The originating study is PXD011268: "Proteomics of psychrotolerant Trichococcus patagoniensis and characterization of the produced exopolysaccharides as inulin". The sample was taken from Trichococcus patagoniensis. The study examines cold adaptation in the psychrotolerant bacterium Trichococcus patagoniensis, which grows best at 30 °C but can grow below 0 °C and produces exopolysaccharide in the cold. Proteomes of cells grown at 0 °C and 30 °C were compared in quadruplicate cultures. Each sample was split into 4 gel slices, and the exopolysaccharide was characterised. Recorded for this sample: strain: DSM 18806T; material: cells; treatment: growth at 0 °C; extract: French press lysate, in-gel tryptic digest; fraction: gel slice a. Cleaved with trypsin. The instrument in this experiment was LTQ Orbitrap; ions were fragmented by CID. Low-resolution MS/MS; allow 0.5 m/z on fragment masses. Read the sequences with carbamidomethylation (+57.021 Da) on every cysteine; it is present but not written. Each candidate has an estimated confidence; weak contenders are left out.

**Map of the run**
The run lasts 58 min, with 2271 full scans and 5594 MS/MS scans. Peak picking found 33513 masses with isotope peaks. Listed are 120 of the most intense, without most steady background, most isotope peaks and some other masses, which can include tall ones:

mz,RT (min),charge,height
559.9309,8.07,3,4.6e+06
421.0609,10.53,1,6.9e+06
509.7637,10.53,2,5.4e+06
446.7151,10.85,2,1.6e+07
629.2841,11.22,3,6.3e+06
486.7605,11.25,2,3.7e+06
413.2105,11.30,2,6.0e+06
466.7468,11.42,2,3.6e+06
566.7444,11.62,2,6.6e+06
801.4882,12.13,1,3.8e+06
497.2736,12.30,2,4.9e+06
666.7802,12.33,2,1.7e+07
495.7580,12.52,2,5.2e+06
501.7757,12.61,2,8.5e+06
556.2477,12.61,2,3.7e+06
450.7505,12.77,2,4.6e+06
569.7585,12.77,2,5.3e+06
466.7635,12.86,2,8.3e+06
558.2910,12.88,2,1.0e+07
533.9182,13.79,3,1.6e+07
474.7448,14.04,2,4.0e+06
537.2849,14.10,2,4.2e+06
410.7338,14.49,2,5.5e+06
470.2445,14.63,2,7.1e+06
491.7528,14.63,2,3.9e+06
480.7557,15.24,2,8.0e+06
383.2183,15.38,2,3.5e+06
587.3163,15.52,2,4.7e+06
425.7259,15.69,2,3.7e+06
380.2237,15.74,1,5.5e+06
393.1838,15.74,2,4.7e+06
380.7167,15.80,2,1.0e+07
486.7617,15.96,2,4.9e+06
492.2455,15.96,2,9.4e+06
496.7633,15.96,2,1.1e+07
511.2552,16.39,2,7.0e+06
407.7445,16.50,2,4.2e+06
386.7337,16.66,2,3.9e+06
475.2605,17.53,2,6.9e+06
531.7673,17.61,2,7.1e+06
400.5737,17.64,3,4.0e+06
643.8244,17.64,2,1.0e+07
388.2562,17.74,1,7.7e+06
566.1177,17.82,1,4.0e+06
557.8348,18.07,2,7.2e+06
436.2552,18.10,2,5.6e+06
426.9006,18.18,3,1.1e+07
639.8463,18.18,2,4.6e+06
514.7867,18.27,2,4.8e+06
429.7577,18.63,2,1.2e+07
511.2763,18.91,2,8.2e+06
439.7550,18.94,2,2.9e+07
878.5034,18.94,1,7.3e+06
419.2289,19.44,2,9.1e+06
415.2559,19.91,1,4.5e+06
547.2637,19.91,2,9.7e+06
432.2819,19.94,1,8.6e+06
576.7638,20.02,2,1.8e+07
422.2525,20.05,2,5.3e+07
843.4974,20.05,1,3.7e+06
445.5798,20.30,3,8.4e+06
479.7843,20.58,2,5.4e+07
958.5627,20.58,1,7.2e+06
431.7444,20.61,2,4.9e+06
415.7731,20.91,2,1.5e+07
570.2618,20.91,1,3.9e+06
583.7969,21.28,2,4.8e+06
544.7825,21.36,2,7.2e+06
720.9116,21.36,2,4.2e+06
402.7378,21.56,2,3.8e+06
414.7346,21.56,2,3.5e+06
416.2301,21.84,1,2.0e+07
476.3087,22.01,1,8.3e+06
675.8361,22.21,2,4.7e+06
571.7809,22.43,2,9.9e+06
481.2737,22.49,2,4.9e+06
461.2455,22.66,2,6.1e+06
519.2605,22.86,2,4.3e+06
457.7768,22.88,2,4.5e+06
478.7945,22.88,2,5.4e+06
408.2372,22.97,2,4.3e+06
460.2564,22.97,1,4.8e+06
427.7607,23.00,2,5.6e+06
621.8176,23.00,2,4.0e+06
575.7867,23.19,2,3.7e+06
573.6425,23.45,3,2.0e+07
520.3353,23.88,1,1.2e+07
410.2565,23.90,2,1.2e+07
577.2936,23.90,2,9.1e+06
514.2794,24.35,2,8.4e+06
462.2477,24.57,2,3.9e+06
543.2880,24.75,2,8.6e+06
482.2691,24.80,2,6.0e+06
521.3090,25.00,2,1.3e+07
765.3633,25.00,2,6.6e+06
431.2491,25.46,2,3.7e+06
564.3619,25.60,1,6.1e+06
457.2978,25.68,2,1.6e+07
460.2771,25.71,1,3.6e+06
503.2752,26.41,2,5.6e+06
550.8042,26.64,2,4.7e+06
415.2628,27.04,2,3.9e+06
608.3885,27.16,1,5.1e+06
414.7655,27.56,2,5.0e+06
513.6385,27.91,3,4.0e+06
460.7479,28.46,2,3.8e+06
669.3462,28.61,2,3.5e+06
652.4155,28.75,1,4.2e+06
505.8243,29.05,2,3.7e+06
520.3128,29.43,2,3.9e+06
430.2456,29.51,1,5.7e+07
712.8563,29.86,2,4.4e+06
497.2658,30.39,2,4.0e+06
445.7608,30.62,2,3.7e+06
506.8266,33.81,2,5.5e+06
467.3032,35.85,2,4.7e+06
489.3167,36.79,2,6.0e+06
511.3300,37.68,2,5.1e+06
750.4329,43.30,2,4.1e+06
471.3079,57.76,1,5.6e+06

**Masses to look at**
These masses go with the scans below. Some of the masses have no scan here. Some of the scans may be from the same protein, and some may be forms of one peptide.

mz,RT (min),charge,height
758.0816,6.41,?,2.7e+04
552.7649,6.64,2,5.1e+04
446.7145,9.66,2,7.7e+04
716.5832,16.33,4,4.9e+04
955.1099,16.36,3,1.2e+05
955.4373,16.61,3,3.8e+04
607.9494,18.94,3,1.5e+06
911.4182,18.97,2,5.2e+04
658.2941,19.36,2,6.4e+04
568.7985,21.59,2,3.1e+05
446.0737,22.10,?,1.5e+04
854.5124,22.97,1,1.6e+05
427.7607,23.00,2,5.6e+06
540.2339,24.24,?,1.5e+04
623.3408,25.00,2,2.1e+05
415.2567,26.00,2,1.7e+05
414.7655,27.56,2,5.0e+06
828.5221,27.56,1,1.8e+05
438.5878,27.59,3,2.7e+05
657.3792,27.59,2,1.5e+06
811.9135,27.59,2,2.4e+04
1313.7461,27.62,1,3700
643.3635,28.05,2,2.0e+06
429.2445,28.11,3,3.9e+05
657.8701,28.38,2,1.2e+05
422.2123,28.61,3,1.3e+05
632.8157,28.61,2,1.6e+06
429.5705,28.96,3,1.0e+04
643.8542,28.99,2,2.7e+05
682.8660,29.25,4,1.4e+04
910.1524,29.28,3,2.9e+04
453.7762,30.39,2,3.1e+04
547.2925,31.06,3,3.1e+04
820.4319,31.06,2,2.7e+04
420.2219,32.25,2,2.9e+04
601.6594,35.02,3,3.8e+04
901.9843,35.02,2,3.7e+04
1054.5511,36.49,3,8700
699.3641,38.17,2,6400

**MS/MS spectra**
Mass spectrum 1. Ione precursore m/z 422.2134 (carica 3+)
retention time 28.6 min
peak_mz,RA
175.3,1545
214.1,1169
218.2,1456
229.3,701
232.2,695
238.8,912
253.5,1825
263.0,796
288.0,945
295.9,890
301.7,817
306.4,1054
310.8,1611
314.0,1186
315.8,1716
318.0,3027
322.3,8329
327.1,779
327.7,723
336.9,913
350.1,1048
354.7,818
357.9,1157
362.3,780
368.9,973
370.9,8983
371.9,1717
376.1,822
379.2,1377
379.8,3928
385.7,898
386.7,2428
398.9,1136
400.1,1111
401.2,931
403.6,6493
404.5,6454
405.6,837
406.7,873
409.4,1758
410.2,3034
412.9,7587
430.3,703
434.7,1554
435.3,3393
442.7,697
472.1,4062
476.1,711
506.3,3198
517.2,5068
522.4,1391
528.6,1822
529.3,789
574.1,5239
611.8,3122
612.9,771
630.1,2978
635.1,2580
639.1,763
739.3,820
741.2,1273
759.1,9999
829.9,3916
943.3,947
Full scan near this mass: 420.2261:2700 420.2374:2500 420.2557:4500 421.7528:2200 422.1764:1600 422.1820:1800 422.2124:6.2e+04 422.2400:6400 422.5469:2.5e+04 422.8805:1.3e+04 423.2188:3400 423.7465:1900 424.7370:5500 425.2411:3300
Assignment: VNDEATEAIFR (very high)
Identified fragments: 175.3 y1; 214.1 b2; 218.2 y3^2; 315.8 b6^2; 318.0 y5^2; 322.3 y2; 368.9 y6^2; 379.8 b7^2; 406.7 b8-H2O^2; 435.3 y3; 472.1 b9^2; 506.3 y4; 529.3 b5; 630.1 b6; 635.1 y5; 741.2 b7-H2O; 759.1 b7; 943.3 b9

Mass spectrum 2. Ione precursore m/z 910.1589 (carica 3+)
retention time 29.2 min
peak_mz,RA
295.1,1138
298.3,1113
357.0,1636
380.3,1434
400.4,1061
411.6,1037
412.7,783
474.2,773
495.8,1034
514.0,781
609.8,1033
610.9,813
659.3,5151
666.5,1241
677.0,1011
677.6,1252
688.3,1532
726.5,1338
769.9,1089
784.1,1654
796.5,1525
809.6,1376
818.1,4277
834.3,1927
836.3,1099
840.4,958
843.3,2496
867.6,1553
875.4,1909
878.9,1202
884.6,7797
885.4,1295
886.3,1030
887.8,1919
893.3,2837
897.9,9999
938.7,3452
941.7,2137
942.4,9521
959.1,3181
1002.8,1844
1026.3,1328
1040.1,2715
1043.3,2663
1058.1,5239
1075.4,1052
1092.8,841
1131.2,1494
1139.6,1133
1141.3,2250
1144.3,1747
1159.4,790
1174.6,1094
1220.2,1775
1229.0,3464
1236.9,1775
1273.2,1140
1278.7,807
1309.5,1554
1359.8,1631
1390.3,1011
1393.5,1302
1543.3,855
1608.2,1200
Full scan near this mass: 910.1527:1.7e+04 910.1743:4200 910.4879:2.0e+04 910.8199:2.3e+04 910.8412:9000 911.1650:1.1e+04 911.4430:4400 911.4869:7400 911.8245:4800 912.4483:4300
Assignment: ATVSAGNSATVVTNPTITTPSVPTVTNK (high)
Identified fragments: 659.3 y6; 834.3 b18-H2O^2; 836.3 y16^2; 843.3 b18^2; 942.4 y9 or b20^2; 959.1 b11; 1026.3 y10-NH3 or b22-H2O^2; 1043.3 y10; 1058.1 b12; 1144.3 y11; 1159.4 b13; 1229.0 y25^2; 1273.2 b14; 1278.7 y26^2

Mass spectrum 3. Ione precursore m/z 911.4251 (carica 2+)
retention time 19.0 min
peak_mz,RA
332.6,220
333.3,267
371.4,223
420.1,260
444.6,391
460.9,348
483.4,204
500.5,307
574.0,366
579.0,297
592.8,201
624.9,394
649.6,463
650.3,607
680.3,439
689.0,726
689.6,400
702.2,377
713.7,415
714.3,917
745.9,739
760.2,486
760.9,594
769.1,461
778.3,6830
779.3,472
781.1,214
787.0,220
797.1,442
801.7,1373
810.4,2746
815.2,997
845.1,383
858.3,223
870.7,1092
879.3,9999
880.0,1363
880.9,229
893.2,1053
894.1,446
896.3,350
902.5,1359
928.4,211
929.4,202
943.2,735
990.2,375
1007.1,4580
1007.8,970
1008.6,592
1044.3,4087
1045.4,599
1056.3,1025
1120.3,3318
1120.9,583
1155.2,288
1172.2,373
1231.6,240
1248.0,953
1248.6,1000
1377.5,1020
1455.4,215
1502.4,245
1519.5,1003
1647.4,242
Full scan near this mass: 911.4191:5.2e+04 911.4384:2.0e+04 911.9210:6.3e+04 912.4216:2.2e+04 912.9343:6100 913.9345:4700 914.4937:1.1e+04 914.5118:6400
Assignment: SDEIEKINDQAM(ox)EQR (very high)
Identified fragments: 574.0 b5; 579.0 y4; 650.3 y5; 702.2 b6; 745.9 y12^2; 778.3 y6; 779.3 y6 13C; 801.7 y13-H2O^2 or y13-NH3^2; 810.4 y13^2; 815.2 b7; 893.2 y7; 894.1 y7 13C; 902.5 parent-H2O^2; 990.2 y8-NH3; 1007.1 y8; 1044.3 b9; 1045.4 b9 13C; 1120.3 y9; 1155.2 b10-NH3; 1172.2 b10; 1248.6 y10; 1377.5 y11; 1502.4 b13-NH3; 1519.5 b13; 1647.4 b14

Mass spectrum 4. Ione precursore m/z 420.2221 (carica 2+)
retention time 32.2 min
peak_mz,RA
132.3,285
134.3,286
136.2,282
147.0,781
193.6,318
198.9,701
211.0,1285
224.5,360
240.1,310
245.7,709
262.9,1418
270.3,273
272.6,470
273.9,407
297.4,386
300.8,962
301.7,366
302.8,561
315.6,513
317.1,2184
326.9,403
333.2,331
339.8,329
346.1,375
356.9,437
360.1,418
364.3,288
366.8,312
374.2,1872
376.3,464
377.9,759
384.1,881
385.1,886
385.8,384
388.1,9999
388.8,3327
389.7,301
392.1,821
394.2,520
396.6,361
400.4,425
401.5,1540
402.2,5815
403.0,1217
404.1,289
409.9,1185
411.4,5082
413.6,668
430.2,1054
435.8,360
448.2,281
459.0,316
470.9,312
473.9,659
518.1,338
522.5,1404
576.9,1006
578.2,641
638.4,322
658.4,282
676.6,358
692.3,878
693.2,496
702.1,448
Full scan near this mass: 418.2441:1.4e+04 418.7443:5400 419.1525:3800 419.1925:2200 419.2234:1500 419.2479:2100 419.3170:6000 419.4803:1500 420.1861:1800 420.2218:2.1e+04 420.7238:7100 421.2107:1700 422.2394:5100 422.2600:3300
Assignment: M(ox)DFLGLK (very high)
Identified fragments: 147.0 y1; 262.9 b2; 317.1 y3; 392.1 b3-H2O; 411.4 parent-H2O^2; 430.2 y4; 692.3 y6

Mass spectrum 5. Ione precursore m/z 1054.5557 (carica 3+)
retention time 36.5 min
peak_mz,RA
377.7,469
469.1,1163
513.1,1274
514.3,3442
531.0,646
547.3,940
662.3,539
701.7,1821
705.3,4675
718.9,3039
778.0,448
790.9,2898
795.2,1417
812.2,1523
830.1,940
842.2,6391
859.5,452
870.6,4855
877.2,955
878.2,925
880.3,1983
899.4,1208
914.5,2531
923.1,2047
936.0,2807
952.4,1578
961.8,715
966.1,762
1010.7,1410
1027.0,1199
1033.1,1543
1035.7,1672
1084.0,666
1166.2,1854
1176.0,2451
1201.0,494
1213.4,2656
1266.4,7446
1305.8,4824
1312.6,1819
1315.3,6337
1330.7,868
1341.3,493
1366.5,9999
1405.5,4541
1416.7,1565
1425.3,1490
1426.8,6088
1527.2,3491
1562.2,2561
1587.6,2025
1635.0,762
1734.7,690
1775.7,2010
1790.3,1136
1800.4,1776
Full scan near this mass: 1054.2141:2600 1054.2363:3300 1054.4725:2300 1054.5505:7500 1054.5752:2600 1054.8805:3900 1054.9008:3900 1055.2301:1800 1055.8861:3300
Assignment: SAATVTPTTPTTPTVTPGTTTVTVASGDTLWK at M+1 (moderate)
Identified fragments: 547.3 y4; 662.3 y5; 877.2 y8; 899.4 a10; 1084.0 b23-H2O^2; 1166.2 y23^2; 1315.3 y26^2; 1366.5 y27^2; 1426.8 b15; 1734.7 y17

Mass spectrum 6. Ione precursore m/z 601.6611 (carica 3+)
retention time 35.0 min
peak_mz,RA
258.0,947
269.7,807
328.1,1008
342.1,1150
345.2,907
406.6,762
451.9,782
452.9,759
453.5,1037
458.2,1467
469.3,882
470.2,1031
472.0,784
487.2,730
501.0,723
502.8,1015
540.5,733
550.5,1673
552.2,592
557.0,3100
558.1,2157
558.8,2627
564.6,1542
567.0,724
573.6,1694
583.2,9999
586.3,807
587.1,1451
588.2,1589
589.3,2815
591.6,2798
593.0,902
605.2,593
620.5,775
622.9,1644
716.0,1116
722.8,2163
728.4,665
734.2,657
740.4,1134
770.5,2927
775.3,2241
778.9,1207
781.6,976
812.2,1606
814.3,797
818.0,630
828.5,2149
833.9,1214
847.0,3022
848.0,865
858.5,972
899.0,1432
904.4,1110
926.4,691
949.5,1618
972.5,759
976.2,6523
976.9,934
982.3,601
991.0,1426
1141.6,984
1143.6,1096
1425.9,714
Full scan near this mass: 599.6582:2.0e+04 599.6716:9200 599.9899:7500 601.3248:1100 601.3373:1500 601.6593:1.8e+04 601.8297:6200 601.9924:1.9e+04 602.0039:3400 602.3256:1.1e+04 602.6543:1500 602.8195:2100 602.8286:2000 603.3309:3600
Assignment: IVCTIGPASESVETLVK (high)
Identified fragments: 342.1 y3-NH3; 345.2 a3 or y6^2; 406.6 b8^2; 487.2 y9-H2O^2; 587.1 b5; 589.3 y5; 716.0 y14^2; 722.8 b14^2; 770.5 b15-H2O^2; 775.3 y7; 812.2 b8; 904.4 y8

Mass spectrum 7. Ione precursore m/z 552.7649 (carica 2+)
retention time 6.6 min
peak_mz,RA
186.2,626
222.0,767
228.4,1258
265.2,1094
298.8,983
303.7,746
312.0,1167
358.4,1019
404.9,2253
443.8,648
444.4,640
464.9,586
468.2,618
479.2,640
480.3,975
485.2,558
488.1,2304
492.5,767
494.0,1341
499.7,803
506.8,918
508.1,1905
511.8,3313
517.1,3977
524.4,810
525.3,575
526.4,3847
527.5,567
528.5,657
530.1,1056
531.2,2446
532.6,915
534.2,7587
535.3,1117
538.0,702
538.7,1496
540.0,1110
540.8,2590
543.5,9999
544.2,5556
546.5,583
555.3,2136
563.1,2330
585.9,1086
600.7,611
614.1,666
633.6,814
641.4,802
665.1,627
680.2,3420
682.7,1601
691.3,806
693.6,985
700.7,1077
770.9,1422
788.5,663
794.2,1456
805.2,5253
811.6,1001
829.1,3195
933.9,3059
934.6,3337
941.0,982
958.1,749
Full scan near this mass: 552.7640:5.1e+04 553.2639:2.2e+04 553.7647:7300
Assignment: AVENQSAEEK (very high)
Identified fragments: 404.9 y3; 517.1 y9^2; 543.5 parent-H2O^2; 563.1 y5; 691.3 y6; 805.2 y7; 829.1 b8; 933.9 y8; 958.1 b9

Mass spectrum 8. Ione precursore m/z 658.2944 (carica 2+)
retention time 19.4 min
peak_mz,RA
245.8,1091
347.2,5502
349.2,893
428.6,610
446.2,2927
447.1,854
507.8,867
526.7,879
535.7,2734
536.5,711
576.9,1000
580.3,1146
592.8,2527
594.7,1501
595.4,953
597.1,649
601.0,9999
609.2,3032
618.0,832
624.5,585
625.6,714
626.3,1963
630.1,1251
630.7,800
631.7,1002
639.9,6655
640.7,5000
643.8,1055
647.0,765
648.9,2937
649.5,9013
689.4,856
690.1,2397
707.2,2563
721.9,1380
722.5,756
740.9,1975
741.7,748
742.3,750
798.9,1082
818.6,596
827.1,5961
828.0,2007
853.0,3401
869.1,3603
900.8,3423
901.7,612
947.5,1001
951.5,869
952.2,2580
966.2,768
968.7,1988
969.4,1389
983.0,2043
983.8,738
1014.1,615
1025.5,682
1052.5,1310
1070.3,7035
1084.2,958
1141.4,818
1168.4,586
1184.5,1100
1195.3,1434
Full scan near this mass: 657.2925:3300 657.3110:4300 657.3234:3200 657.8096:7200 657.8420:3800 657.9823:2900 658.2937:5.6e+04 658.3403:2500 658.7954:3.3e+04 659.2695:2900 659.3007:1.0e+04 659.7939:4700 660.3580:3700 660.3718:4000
Assignment: MNSNM(ox)IYVGDR (very high)
Identified fragments: 245.8 b2; 347.2 y3; 446.2 y4; 535.7 y9^2; 592.8 y10^2; 609.2 y5; 649.5 parent-H2O^2; 690.1 b6-NH3; 707.2 b6; 722.5 y6; 869.1 y7; 952.2 b8-NH3; 966.2 y8-NH3; 969.4 b8; 1052.5 y9-H2O; 1070.3 y9; 1141.4 b10; 1184.5 y10

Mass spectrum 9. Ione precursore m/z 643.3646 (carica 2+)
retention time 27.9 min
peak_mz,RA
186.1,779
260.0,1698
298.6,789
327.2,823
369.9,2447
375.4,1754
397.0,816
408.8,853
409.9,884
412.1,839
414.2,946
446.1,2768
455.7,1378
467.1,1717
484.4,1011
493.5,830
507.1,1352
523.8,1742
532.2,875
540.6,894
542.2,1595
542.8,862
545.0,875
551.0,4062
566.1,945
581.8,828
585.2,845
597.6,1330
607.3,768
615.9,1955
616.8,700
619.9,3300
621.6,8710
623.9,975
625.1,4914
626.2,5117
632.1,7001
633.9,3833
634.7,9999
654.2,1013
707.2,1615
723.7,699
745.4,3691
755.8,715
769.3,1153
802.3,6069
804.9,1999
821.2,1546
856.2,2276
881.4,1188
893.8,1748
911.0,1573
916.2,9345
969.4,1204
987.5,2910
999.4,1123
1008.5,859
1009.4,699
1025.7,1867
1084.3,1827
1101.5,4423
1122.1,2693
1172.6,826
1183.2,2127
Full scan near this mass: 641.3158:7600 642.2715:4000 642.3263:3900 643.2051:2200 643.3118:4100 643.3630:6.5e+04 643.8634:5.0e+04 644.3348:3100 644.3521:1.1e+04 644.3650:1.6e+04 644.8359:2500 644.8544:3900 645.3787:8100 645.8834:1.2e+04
Assignment: IANANGLSVADLK (very high)
Identified fragments: 260.0 y2; 369.9 b4; 446.1 y4; 467.1 b5-NH3; 545.0 y5; 551.0 y11^2; 632.1 y6; 634.7 parent-H2O^2; 654.2 b7; 745.4 y7; 802.3 y8; 916.2 y9; 969.4 y10-H2O; 987.5 y10; 1101.5 y11; 1172.6 y12

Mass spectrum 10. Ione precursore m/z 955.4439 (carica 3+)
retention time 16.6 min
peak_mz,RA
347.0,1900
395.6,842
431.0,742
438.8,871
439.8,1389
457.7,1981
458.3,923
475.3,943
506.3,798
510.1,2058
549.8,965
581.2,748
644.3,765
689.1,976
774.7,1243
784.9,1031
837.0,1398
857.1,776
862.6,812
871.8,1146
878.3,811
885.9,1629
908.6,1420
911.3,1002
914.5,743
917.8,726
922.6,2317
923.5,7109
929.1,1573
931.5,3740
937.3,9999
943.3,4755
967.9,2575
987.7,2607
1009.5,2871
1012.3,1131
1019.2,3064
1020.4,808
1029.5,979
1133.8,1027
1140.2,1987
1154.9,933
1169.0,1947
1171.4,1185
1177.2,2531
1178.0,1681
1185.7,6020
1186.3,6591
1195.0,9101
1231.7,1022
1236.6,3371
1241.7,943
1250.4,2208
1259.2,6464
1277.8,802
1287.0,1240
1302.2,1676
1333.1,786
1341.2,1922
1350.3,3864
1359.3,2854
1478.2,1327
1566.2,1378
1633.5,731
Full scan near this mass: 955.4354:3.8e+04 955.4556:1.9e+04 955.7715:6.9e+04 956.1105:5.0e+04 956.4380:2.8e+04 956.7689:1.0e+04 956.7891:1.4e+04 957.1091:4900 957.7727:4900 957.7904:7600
Assignment: ATTTTPDTTEN(deam)GSSSNTGQTTTQAYTVK (very low); ATTTTPDTTENGSSSN(deam)TGQTTTQAYTVK (very low); ATTTTPDTTENGSSSNTGQ(deam)TTTQAYTVK (very low)
Positional isomers that this scan does not fully resolve.
Identified fragments, taking the likeliest candidate: 347.0 y3; 510.1 y4; 581.2 y5; 774.7 b16-H2O^2; 784.9 y15-H2O^2; 862.6 b18^2; 911.3 y8; 917.8 b19-H2O^2; 923.5 y18^2; 987.7 y19^2; 1012.3 y9; 1019.2 b10; 1029.5 y20-H2O^2; 1140.2 y10; 1169.0 b24-H2O^2; 1195.0 y23^2; 1236.6 y24-H2O^2; 1250.4 b25-H2O^2 or a13; 1259.2 b25^2; 1287.0 y25-H2O^2; 1350.3 b27-H2O^2; 1359.3 b27^2

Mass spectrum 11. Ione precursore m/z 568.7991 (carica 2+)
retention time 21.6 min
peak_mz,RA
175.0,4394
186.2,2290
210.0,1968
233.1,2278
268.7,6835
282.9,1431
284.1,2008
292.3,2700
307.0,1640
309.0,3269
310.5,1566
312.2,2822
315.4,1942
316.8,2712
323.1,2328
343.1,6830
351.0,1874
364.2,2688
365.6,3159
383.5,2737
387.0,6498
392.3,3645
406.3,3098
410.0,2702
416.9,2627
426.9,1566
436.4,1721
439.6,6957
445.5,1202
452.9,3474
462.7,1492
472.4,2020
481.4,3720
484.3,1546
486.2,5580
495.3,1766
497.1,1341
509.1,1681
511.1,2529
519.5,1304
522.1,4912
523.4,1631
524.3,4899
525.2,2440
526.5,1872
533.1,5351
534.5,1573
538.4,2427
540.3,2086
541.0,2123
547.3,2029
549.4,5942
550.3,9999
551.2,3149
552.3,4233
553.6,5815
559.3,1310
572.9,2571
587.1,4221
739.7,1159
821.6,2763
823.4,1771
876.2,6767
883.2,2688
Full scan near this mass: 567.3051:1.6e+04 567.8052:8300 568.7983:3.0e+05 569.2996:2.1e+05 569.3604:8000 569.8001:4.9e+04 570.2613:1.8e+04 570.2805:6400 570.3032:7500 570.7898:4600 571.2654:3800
Assignment: unidentified

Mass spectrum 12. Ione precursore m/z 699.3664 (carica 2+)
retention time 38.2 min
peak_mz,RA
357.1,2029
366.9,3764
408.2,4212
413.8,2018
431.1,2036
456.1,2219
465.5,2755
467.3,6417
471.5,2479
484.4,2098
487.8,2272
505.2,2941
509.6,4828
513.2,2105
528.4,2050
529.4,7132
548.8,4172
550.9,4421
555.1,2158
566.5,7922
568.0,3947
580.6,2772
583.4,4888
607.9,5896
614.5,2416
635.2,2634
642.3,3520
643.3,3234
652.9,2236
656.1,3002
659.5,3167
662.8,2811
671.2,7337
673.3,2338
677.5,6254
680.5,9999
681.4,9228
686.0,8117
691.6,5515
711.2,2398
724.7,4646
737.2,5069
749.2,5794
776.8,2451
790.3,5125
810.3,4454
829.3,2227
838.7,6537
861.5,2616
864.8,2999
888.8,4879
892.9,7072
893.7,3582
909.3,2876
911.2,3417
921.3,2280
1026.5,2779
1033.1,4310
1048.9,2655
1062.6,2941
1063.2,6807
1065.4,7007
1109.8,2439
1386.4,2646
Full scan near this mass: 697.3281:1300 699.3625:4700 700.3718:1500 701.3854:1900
Assignment: (pyro)-QALALGAEGVGLCR (high)
Identified fragments: 366.9 b4; 431.1 y8^2 or y3-NH3; 505.2 y4; 737.2 b8; 790.3 y7; 1063.2 b12

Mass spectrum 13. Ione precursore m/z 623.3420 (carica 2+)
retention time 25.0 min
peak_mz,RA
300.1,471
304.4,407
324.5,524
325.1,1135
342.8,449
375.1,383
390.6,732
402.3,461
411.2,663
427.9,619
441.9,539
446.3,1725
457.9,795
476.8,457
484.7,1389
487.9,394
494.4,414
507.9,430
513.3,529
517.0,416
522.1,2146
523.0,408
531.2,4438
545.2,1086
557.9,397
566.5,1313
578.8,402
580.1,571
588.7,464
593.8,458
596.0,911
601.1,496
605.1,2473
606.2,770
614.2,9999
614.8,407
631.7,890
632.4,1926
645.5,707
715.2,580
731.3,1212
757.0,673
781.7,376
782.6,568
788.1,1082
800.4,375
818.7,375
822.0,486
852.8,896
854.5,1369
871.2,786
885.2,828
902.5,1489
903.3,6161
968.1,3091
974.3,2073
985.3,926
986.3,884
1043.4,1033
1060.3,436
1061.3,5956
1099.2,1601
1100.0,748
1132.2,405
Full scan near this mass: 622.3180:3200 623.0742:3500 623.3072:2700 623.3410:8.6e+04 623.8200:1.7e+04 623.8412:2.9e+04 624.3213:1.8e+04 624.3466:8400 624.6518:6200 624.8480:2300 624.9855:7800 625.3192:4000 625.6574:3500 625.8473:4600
Assignment: IASAN(deam)GVSVADLK (very high)
Identified fragments: 325.1 b4-H2O; 375.1 y3; 457.9 b5; 522.1 y11-H2O^2; 531.2 y11^2; 545.2 y5; 566.5 y12^2; 632.4 y6; 731.3 y7; 871.2 b10; 903.3 y9; 974.3 y10; 1043.4 y11-H2O; 1061.3 y11

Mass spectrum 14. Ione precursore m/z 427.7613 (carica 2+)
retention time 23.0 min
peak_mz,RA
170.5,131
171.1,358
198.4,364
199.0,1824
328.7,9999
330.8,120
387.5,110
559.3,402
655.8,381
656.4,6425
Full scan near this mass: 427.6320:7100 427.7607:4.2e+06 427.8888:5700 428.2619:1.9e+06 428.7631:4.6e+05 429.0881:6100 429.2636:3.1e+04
Assignment: VVPGDVLR (high)
Identified fragments: 171.1 a2; 199.0 b2; 328.7 y6^2; 559.3 y5; 656.4 y6

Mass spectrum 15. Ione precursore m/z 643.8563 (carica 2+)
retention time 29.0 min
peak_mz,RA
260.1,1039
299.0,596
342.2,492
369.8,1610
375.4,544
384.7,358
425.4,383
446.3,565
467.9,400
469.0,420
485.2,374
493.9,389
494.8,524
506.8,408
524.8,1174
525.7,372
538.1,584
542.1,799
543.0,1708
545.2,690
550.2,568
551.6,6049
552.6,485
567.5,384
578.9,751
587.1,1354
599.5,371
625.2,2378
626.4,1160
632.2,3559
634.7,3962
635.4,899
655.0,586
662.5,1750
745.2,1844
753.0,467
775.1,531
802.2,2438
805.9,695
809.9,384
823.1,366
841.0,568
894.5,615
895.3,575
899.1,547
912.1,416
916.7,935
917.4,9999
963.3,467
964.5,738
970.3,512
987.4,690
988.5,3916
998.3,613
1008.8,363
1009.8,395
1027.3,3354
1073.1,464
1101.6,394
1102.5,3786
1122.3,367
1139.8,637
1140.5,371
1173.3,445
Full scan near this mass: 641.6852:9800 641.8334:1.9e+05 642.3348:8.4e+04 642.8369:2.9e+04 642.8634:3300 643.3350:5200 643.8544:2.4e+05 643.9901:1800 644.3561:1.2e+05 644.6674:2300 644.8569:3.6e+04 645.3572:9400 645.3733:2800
Compared with scan 9, this peptide measures about 0.98 Da heavier. Shared peaks include that scan's b4, y2, y5, y6, y7 and y8.
Assignment: IANAN(deam)GLSVADLK (very high)
Identified fragments: 260.1 y2; 299.0 b3; 342.2 a4; 369.8 b4; 485.2 b5; 542.1 b6; 545.2 y5; 551.6 y11^2; 587.1 y12^2; 632.2 y6; 634.7 parent-H2O^2; 745.2 y7; 802.2 y8; 894.5 b10-H2O; 917.4 y9; 970.3 y10-H2O; 988.5 y10; 1027.3 b11; 1102.5 y11; 1122.3 b12-H2O; 1140.5 b12

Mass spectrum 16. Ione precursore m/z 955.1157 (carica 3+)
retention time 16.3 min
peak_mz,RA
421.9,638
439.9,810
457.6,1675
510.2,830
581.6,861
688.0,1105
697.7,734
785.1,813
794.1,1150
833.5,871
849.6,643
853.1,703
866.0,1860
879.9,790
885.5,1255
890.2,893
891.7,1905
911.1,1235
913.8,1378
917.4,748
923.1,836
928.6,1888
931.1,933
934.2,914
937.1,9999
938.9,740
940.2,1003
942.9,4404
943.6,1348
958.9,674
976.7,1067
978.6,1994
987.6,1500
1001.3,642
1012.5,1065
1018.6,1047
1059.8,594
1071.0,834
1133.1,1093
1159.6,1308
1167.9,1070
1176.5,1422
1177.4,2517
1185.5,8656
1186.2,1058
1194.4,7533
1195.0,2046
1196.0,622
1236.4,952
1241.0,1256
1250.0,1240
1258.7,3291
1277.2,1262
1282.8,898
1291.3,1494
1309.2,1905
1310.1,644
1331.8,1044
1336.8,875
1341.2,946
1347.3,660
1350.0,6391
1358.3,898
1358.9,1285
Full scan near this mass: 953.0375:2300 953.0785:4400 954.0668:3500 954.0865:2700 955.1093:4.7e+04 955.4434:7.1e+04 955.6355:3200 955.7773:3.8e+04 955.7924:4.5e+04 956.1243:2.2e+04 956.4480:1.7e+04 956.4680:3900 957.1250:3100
Assignment: ATTTTPDTTENGSSSNTGQTTTQAYTVK (high)
Identified fragments: 510.2 y4; 794.1 y15^2; 866.0 y17^2; 917.4 b19-H2O^2; 923.1 y18^2; 987.6 y19^2; 1012.5 y9; 1018.6 b21-H2O^2; 1133.1 b23-H2O^2; 1177.4 b24^2; 1185.5 y23-H2O^2; 1194.4 y23^2; 1250.0 b25-H2O^2; 1258.7 b25^2; 1350.0 b27-H2O^2

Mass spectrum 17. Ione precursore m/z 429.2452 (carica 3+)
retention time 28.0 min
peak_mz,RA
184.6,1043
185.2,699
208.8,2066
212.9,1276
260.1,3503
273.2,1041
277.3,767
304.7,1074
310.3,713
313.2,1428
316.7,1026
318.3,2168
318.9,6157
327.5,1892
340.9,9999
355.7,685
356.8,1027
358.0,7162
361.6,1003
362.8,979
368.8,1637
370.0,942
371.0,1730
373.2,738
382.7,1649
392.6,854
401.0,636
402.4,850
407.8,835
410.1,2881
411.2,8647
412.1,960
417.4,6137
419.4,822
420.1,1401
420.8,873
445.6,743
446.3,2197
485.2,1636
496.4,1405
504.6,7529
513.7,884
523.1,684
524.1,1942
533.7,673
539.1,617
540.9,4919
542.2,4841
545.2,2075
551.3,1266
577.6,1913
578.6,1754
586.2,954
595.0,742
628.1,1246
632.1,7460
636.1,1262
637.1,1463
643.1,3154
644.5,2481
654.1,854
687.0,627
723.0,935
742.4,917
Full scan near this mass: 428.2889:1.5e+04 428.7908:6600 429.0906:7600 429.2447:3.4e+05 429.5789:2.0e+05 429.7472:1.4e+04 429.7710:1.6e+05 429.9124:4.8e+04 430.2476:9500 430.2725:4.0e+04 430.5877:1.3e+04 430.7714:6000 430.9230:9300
The same neutral mass as scan 9, at another charge and at about the same time. Shared peaks include scan 9's b7, y2, y5, y6 and y11^2.
Assignment: IANANGLSVADLK (very high)
Identified fragments: 260.1 y2; 316.7 y6^2; 327.5 b7^2; 371.0 b8^2; 373.2 y7^2; 420.8 b9^2; 504.6 b11-H2O^2; 513.7 b11^2; 523.1 b6-H2O; 545.2 y5; 551.3 y11^2; 632.1 y6; 654.1 b7

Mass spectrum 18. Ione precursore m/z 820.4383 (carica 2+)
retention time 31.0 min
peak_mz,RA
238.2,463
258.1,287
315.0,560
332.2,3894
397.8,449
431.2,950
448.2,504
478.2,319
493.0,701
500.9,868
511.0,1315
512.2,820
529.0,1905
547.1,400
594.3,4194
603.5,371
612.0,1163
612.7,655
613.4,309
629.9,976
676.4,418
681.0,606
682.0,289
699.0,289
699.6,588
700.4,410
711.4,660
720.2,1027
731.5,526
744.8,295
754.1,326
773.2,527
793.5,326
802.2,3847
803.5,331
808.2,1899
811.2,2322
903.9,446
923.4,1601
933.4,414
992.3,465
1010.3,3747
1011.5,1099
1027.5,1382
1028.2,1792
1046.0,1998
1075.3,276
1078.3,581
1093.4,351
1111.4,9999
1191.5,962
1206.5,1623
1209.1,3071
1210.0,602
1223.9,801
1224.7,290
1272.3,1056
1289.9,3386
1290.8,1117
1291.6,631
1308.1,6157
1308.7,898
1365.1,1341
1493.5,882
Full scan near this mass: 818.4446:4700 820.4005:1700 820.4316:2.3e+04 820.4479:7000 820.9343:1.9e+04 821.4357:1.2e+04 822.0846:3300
Assignment: SLNTLTSDTIYVGQK (very high)
Identified fragments: 332.2 y3; 397.8 b4-H2O; 431.2 y4; 500.9 a5; 511.0 b5-H2O; 529.0 b5; 594.3 y5; 612.0 b6-H2O; 612.7 y11^2; 629.9 b6; 720.2 y13^2; 808.2 y7; 811.2 parent-H2O^2; 923.4 y8; 933.4 b9; 992.3 y9-H2O; 1010.3 y9; 1011.5 y9 13C; 1028.2 b10-H2O; 1093.4 y10-H2O; 1111.4 y10; 1191.5 b11-H2O; 1206.5 y11-H2O; 1209.1 b11; 1210.0 b11 13C; 1493.5 b14

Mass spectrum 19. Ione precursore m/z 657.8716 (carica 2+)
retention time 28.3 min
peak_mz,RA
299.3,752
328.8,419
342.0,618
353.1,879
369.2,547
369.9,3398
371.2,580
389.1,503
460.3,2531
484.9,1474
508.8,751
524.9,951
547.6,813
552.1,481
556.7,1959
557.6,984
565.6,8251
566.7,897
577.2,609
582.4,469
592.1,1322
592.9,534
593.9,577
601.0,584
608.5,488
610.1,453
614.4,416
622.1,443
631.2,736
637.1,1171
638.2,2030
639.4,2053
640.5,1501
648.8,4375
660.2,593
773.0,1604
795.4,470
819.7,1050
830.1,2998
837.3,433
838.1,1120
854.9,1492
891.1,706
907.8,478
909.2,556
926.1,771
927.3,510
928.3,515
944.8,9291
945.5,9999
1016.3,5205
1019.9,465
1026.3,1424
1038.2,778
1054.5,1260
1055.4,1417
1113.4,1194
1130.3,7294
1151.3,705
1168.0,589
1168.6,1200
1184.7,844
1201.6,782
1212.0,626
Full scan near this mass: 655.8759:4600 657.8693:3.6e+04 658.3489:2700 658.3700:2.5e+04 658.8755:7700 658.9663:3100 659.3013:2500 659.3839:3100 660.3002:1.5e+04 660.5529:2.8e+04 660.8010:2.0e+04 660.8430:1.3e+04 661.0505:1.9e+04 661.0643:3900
Assignment: IANAN(deam)GLTVAELK (very high)
Identified fragments: 342.0 a4; 353.1 b4-NH3; 369.9 b4; 389.1 y3; 484.9 b5; 524.9 b6-NH3; 556.7 y11-H2O^2; 565.6 y11^2; 592.1 y12-H2O^2; 637.1 b7-H2O; 638.2 b7-NH3; 648.8 parent-H2O^2; 660.2 y6; 830.1 y8; 837.3 b9-H2O; 838.1 b9-NH3; 909.2 b10-NH3; 926.1 b10; 928.3 y9-NH3; 945.5 y9; 1016.3 y10; 1038.2 b11-NH3; 1055.4 b11; 1130.3 y11; 1151.3 b12-NH3; 1168.6 b12

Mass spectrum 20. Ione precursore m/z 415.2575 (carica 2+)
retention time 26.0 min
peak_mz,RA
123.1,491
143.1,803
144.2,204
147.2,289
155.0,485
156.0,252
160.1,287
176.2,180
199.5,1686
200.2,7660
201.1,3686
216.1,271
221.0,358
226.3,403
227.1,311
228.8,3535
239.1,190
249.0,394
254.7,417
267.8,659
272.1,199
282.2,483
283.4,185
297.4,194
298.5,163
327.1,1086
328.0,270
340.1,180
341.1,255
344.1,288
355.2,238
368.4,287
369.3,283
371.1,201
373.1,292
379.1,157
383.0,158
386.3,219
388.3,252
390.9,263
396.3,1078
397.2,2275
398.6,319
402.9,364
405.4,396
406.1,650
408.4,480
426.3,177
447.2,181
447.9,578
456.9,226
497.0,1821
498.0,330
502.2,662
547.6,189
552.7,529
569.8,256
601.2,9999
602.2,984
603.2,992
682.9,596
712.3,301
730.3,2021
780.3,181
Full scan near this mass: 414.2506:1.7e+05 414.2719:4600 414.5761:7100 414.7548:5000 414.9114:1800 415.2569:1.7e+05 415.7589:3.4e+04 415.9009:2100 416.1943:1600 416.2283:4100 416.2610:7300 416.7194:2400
Assignment: VEVEILK (moderate)
Identified fragments: 228.8 b2; 355.2 y3-H2O; 373.1 y3; 406.1 parent-H2O^2; 502.2 y4; 601.2 y5; 602.2 y5 13C; 712.3 y6-H2O; 730.3 y6

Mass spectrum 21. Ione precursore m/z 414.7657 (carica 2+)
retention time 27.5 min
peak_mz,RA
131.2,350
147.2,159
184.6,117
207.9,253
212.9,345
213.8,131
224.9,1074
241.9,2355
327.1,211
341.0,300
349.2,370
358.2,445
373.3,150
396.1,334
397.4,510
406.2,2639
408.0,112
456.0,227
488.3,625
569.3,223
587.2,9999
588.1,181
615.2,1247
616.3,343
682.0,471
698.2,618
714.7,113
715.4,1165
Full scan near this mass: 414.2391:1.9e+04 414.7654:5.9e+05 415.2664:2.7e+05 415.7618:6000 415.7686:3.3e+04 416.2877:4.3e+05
Assignment: LQVDIIK (high)
Identified fragments: 224.9 b2-NH3; 241.9 b2; 341.0 b3; 358.2 y6^2; 456.0 b4; 488.3 y4; 587.2 y5; 588.1 y5 13C; 698.2 y6-NH3; 715.4 y6

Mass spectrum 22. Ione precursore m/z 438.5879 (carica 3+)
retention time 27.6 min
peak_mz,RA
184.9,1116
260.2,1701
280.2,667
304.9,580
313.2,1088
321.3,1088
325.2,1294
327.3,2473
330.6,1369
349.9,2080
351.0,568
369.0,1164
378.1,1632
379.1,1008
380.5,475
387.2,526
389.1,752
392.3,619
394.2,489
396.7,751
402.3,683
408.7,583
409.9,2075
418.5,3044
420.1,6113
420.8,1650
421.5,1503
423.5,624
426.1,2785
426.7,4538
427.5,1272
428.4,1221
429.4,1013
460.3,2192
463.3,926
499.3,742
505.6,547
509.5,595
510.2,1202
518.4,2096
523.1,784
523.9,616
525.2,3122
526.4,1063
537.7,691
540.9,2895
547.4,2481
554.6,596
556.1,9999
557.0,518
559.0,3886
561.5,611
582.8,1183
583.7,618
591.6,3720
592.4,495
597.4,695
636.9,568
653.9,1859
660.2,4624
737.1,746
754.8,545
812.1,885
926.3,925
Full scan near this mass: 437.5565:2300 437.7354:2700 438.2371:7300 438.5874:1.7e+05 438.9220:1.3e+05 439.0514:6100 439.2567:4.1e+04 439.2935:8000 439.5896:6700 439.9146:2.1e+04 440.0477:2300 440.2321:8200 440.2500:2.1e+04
Assignment: IANANGLTVAELK (very high)
Identified fragments: 184.9 b2; 260.2 y2; 280.2 y5^2; 327.3 b7^2; 330.6 y6^2; 369.0 b8-H2O^2; 378.1 b8^2 or y7-H2O^2; 387.2 y7^2; 389.1 y3; 418.5 b9-H2O^2; 427.5 b9^2; 460.3 y4; 463.3 b10^2; 523.1 b6-H2O; 540.9 b6; 556.1 y11-H2O^2; 559.0 y5; 653.9 b7; 660.2 y6

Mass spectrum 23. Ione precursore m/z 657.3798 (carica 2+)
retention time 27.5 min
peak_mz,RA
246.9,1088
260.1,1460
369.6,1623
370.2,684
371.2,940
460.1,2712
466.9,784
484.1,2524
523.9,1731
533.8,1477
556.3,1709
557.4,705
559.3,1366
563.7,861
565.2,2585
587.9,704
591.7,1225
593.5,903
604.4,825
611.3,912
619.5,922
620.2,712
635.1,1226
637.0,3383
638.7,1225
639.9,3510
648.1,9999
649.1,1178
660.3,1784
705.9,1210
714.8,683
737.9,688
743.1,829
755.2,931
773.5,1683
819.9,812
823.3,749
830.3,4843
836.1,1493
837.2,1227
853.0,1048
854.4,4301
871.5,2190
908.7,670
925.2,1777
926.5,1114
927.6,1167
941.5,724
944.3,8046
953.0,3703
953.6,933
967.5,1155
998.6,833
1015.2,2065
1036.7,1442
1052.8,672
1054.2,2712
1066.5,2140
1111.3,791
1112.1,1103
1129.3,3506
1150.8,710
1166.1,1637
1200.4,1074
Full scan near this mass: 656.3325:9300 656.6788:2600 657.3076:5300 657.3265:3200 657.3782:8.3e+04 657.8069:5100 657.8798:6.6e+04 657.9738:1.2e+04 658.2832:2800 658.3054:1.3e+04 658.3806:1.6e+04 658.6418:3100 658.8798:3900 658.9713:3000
Same neutral mass as scan 22, at another charge and at about the same time. Shared peaks include scan 22's y2, y4, y5 and y6.
Assignment: IANANGLTVAELK (very high)
Identified fragments: 260.1 y2; 370.2 b4; 460.1 y4; 466.9 b5-NH3; 484.1 b5; 559.3 y5; 565.2 y11^2; 648.1 parent-H2O^2; 660.3 y6; 755.2 b8; 773.5 y7; 830.3 y8; 854.4 b9; 925.2 b10; 944.3 y9; 1015.2 y10; 1111.3 y11-H2O; 1129.3 y11; 1200.4 y12

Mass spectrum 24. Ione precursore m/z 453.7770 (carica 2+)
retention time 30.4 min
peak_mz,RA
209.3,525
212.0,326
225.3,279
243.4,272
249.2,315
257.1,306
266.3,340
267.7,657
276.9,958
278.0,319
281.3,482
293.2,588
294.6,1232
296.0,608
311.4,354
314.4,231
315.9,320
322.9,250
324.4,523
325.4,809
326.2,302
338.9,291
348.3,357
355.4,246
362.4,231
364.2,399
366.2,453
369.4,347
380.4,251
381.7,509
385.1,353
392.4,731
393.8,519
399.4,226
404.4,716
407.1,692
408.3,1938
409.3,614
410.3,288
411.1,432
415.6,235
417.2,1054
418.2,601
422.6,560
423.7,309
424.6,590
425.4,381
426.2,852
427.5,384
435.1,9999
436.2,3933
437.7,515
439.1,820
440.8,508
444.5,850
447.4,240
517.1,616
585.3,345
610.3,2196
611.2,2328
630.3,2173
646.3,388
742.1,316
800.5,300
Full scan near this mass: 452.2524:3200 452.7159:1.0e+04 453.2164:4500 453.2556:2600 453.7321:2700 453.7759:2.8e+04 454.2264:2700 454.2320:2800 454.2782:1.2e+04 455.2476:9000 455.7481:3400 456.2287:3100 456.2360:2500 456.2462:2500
Assignment: LYLLQTR (moderate)
Identified fragments: 276.9 b2; 444.5 parent-H2O^2; 517.1 y4; 630.3 y5

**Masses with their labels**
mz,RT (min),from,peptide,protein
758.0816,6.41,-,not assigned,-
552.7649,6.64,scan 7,AVENQSAEEK,valS
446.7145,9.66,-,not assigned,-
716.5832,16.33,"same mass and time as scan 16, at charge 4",ATTTTPDTTENGSSSNTGQTTTQAYTVK,Peptidoglycan hydrolase (A0A2T5IKN3)
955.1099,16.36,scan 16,ATTTTPDTTENGSSSNTGQTTTQAYTVK,Peptidoglycan hydrolase (A0A2T5IKN3)
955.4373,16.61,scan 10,ATTTTPDTTEN(deam)GSSSNTGQTTTQAYTVK (only a guess),"Peptidoglycan hydrolase (A0A2T5IKN3), if the peptide is right"
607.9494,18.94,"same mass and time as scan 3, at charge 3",SDEIEKINDQAM(ox)EQR,gyrA
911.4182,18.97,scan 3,SDEIEKINDQAM(ox)EQR,gyrA
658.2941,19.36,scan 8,MNSNM(ox)IYVGDR,Peptidoglycan hydrolase (A0A2T5IKN3)
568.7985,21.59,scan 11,not assigned,-
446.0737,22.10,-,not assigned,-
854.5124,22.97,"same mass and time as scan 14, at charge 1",VVPGDVLR,fabZ
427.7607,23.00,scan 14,VVPGDVLR,fabZ
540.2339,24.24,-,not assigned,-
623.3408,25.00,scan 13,IASAN(deam)GVSVADLK,Peptidoglycan hydrolase (A0A2T5IKN3)
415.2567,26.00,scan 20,VEVEILK (uncertain),"gyrA, if the peptide is right"
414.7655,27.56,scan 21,LQVDIIK,fabZ
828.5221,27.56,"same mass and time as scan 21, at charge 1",LQVDIIK,fabZ
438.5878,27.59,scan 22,IANANGLTVAELK,Peptidoglycan hydrolase (A0A2T5IKN3)
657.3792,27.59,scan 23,IANANGLTVAELK,Peptidoglycan hydrolase (A0A2T5IKN3)
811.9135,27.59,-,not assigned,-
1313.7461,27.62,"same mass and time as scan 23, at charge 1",IANANGLTVAELK,Peptidoglycan hydrolase (A0A2T5IKN3)
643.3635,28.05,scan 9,IANANGLSVADLK,Peptidoglycan hydrolase (A0A2T5IKN3)
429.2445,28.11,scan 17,IANANGLSVADLK,Peptidoglycan hydrolase (A0A2T5IKN3)
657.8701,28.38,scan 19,IANAN(deam)GLTVAELK,Peptidoglycan hydrolase (A0A2T5IKN3)
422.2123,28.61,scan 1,VNDEATEAIFR,valS
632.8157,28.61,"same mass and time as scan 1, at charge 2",VNDEATEAIFR,valS
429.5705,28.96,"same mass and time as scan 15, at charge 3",IANAN(deam)GLSVADLK,Peptidoglycan hydrolase (A0A2T5IKN3)
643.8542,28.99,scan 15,IANAN(deam)GLSVADLK,Peptidoglycan hydrolase (A0A2T5IKN3)
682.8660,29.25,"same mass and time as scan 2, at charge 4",ATVSAGNSATVVTNPTITTPSVPTVTNK,Peptidoglycan hydrolase (A0A2T5IKN3)
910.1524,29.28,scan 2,ATVSAGNSATVVTNPTITTPSVPTVTNK,Peptidoglycan hydrolase (A0A2T5IKN3)
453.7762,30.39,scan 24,LYLLQTR (uncertain),"Pyruvate, phosphate dikinase (A0A2T5IMY6), if the peptide is right"
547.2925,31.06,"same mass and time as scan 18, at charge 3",SLNTLTSDTIYVGQK,Peptidoglycan hydrolase (A0A2T5IKN3)
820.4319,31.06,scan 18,SLNTLTSDTIYVGQK,Peptidoglycan hydrolase (A0A2T5IKN3)
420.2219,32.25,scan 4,M(ox)DFLGLK,DNA polymerase III subunit alpha (A0A2T5ILI2)
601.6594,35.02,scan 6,IVCTIGPASESVETLVK,Pyruvate kinase (A0A2T5ILI6)
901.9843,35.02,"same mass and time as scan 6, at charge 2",IVCTIGPASESVETLVK,Pyruvate kinase (A0A2T5ILI6)
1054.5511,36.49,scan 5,SAATVTPTTPTTPTVTPGTTTVTVASGDTLWK at M+1 (uncertain),"Peptidoglycan hydrolase (A0A2T5IKN3), if the peptide is right"
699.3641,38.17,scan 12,(pyro)-QALALGAEGVGLCR,"Pyruvate, phosphate dikinase (A0A2T5IMY6)"

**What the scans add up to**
- Scans 1 and 7: 2 peptides of Valine--tRNA ligase (valS, A0A2T5IR62). These scans cover residues 374-383 and 757-767 of its 882 residues.
- Scans 2, 8, 9, 13, 15, 16, 17, 18, 19, 22 and 23: 7 peptides of Peptidoglycan hydrolase (C8U37_109147, A0A2T5IKN3). These scans cover residues 328-338, 399-413, 419-446, 667-679, 731-743, 901-928 and 941-953 of its 1036 residues. Scans 5 and 10 may belong here too.
- Scans 14 and 21: 2 peptides of 3-hydroxyacyl-[acyl-carrier-protein] dehydratase FabZ (fabZ, A0A2T5IKF2). These scans cover residues 99-113 of its 143 residues.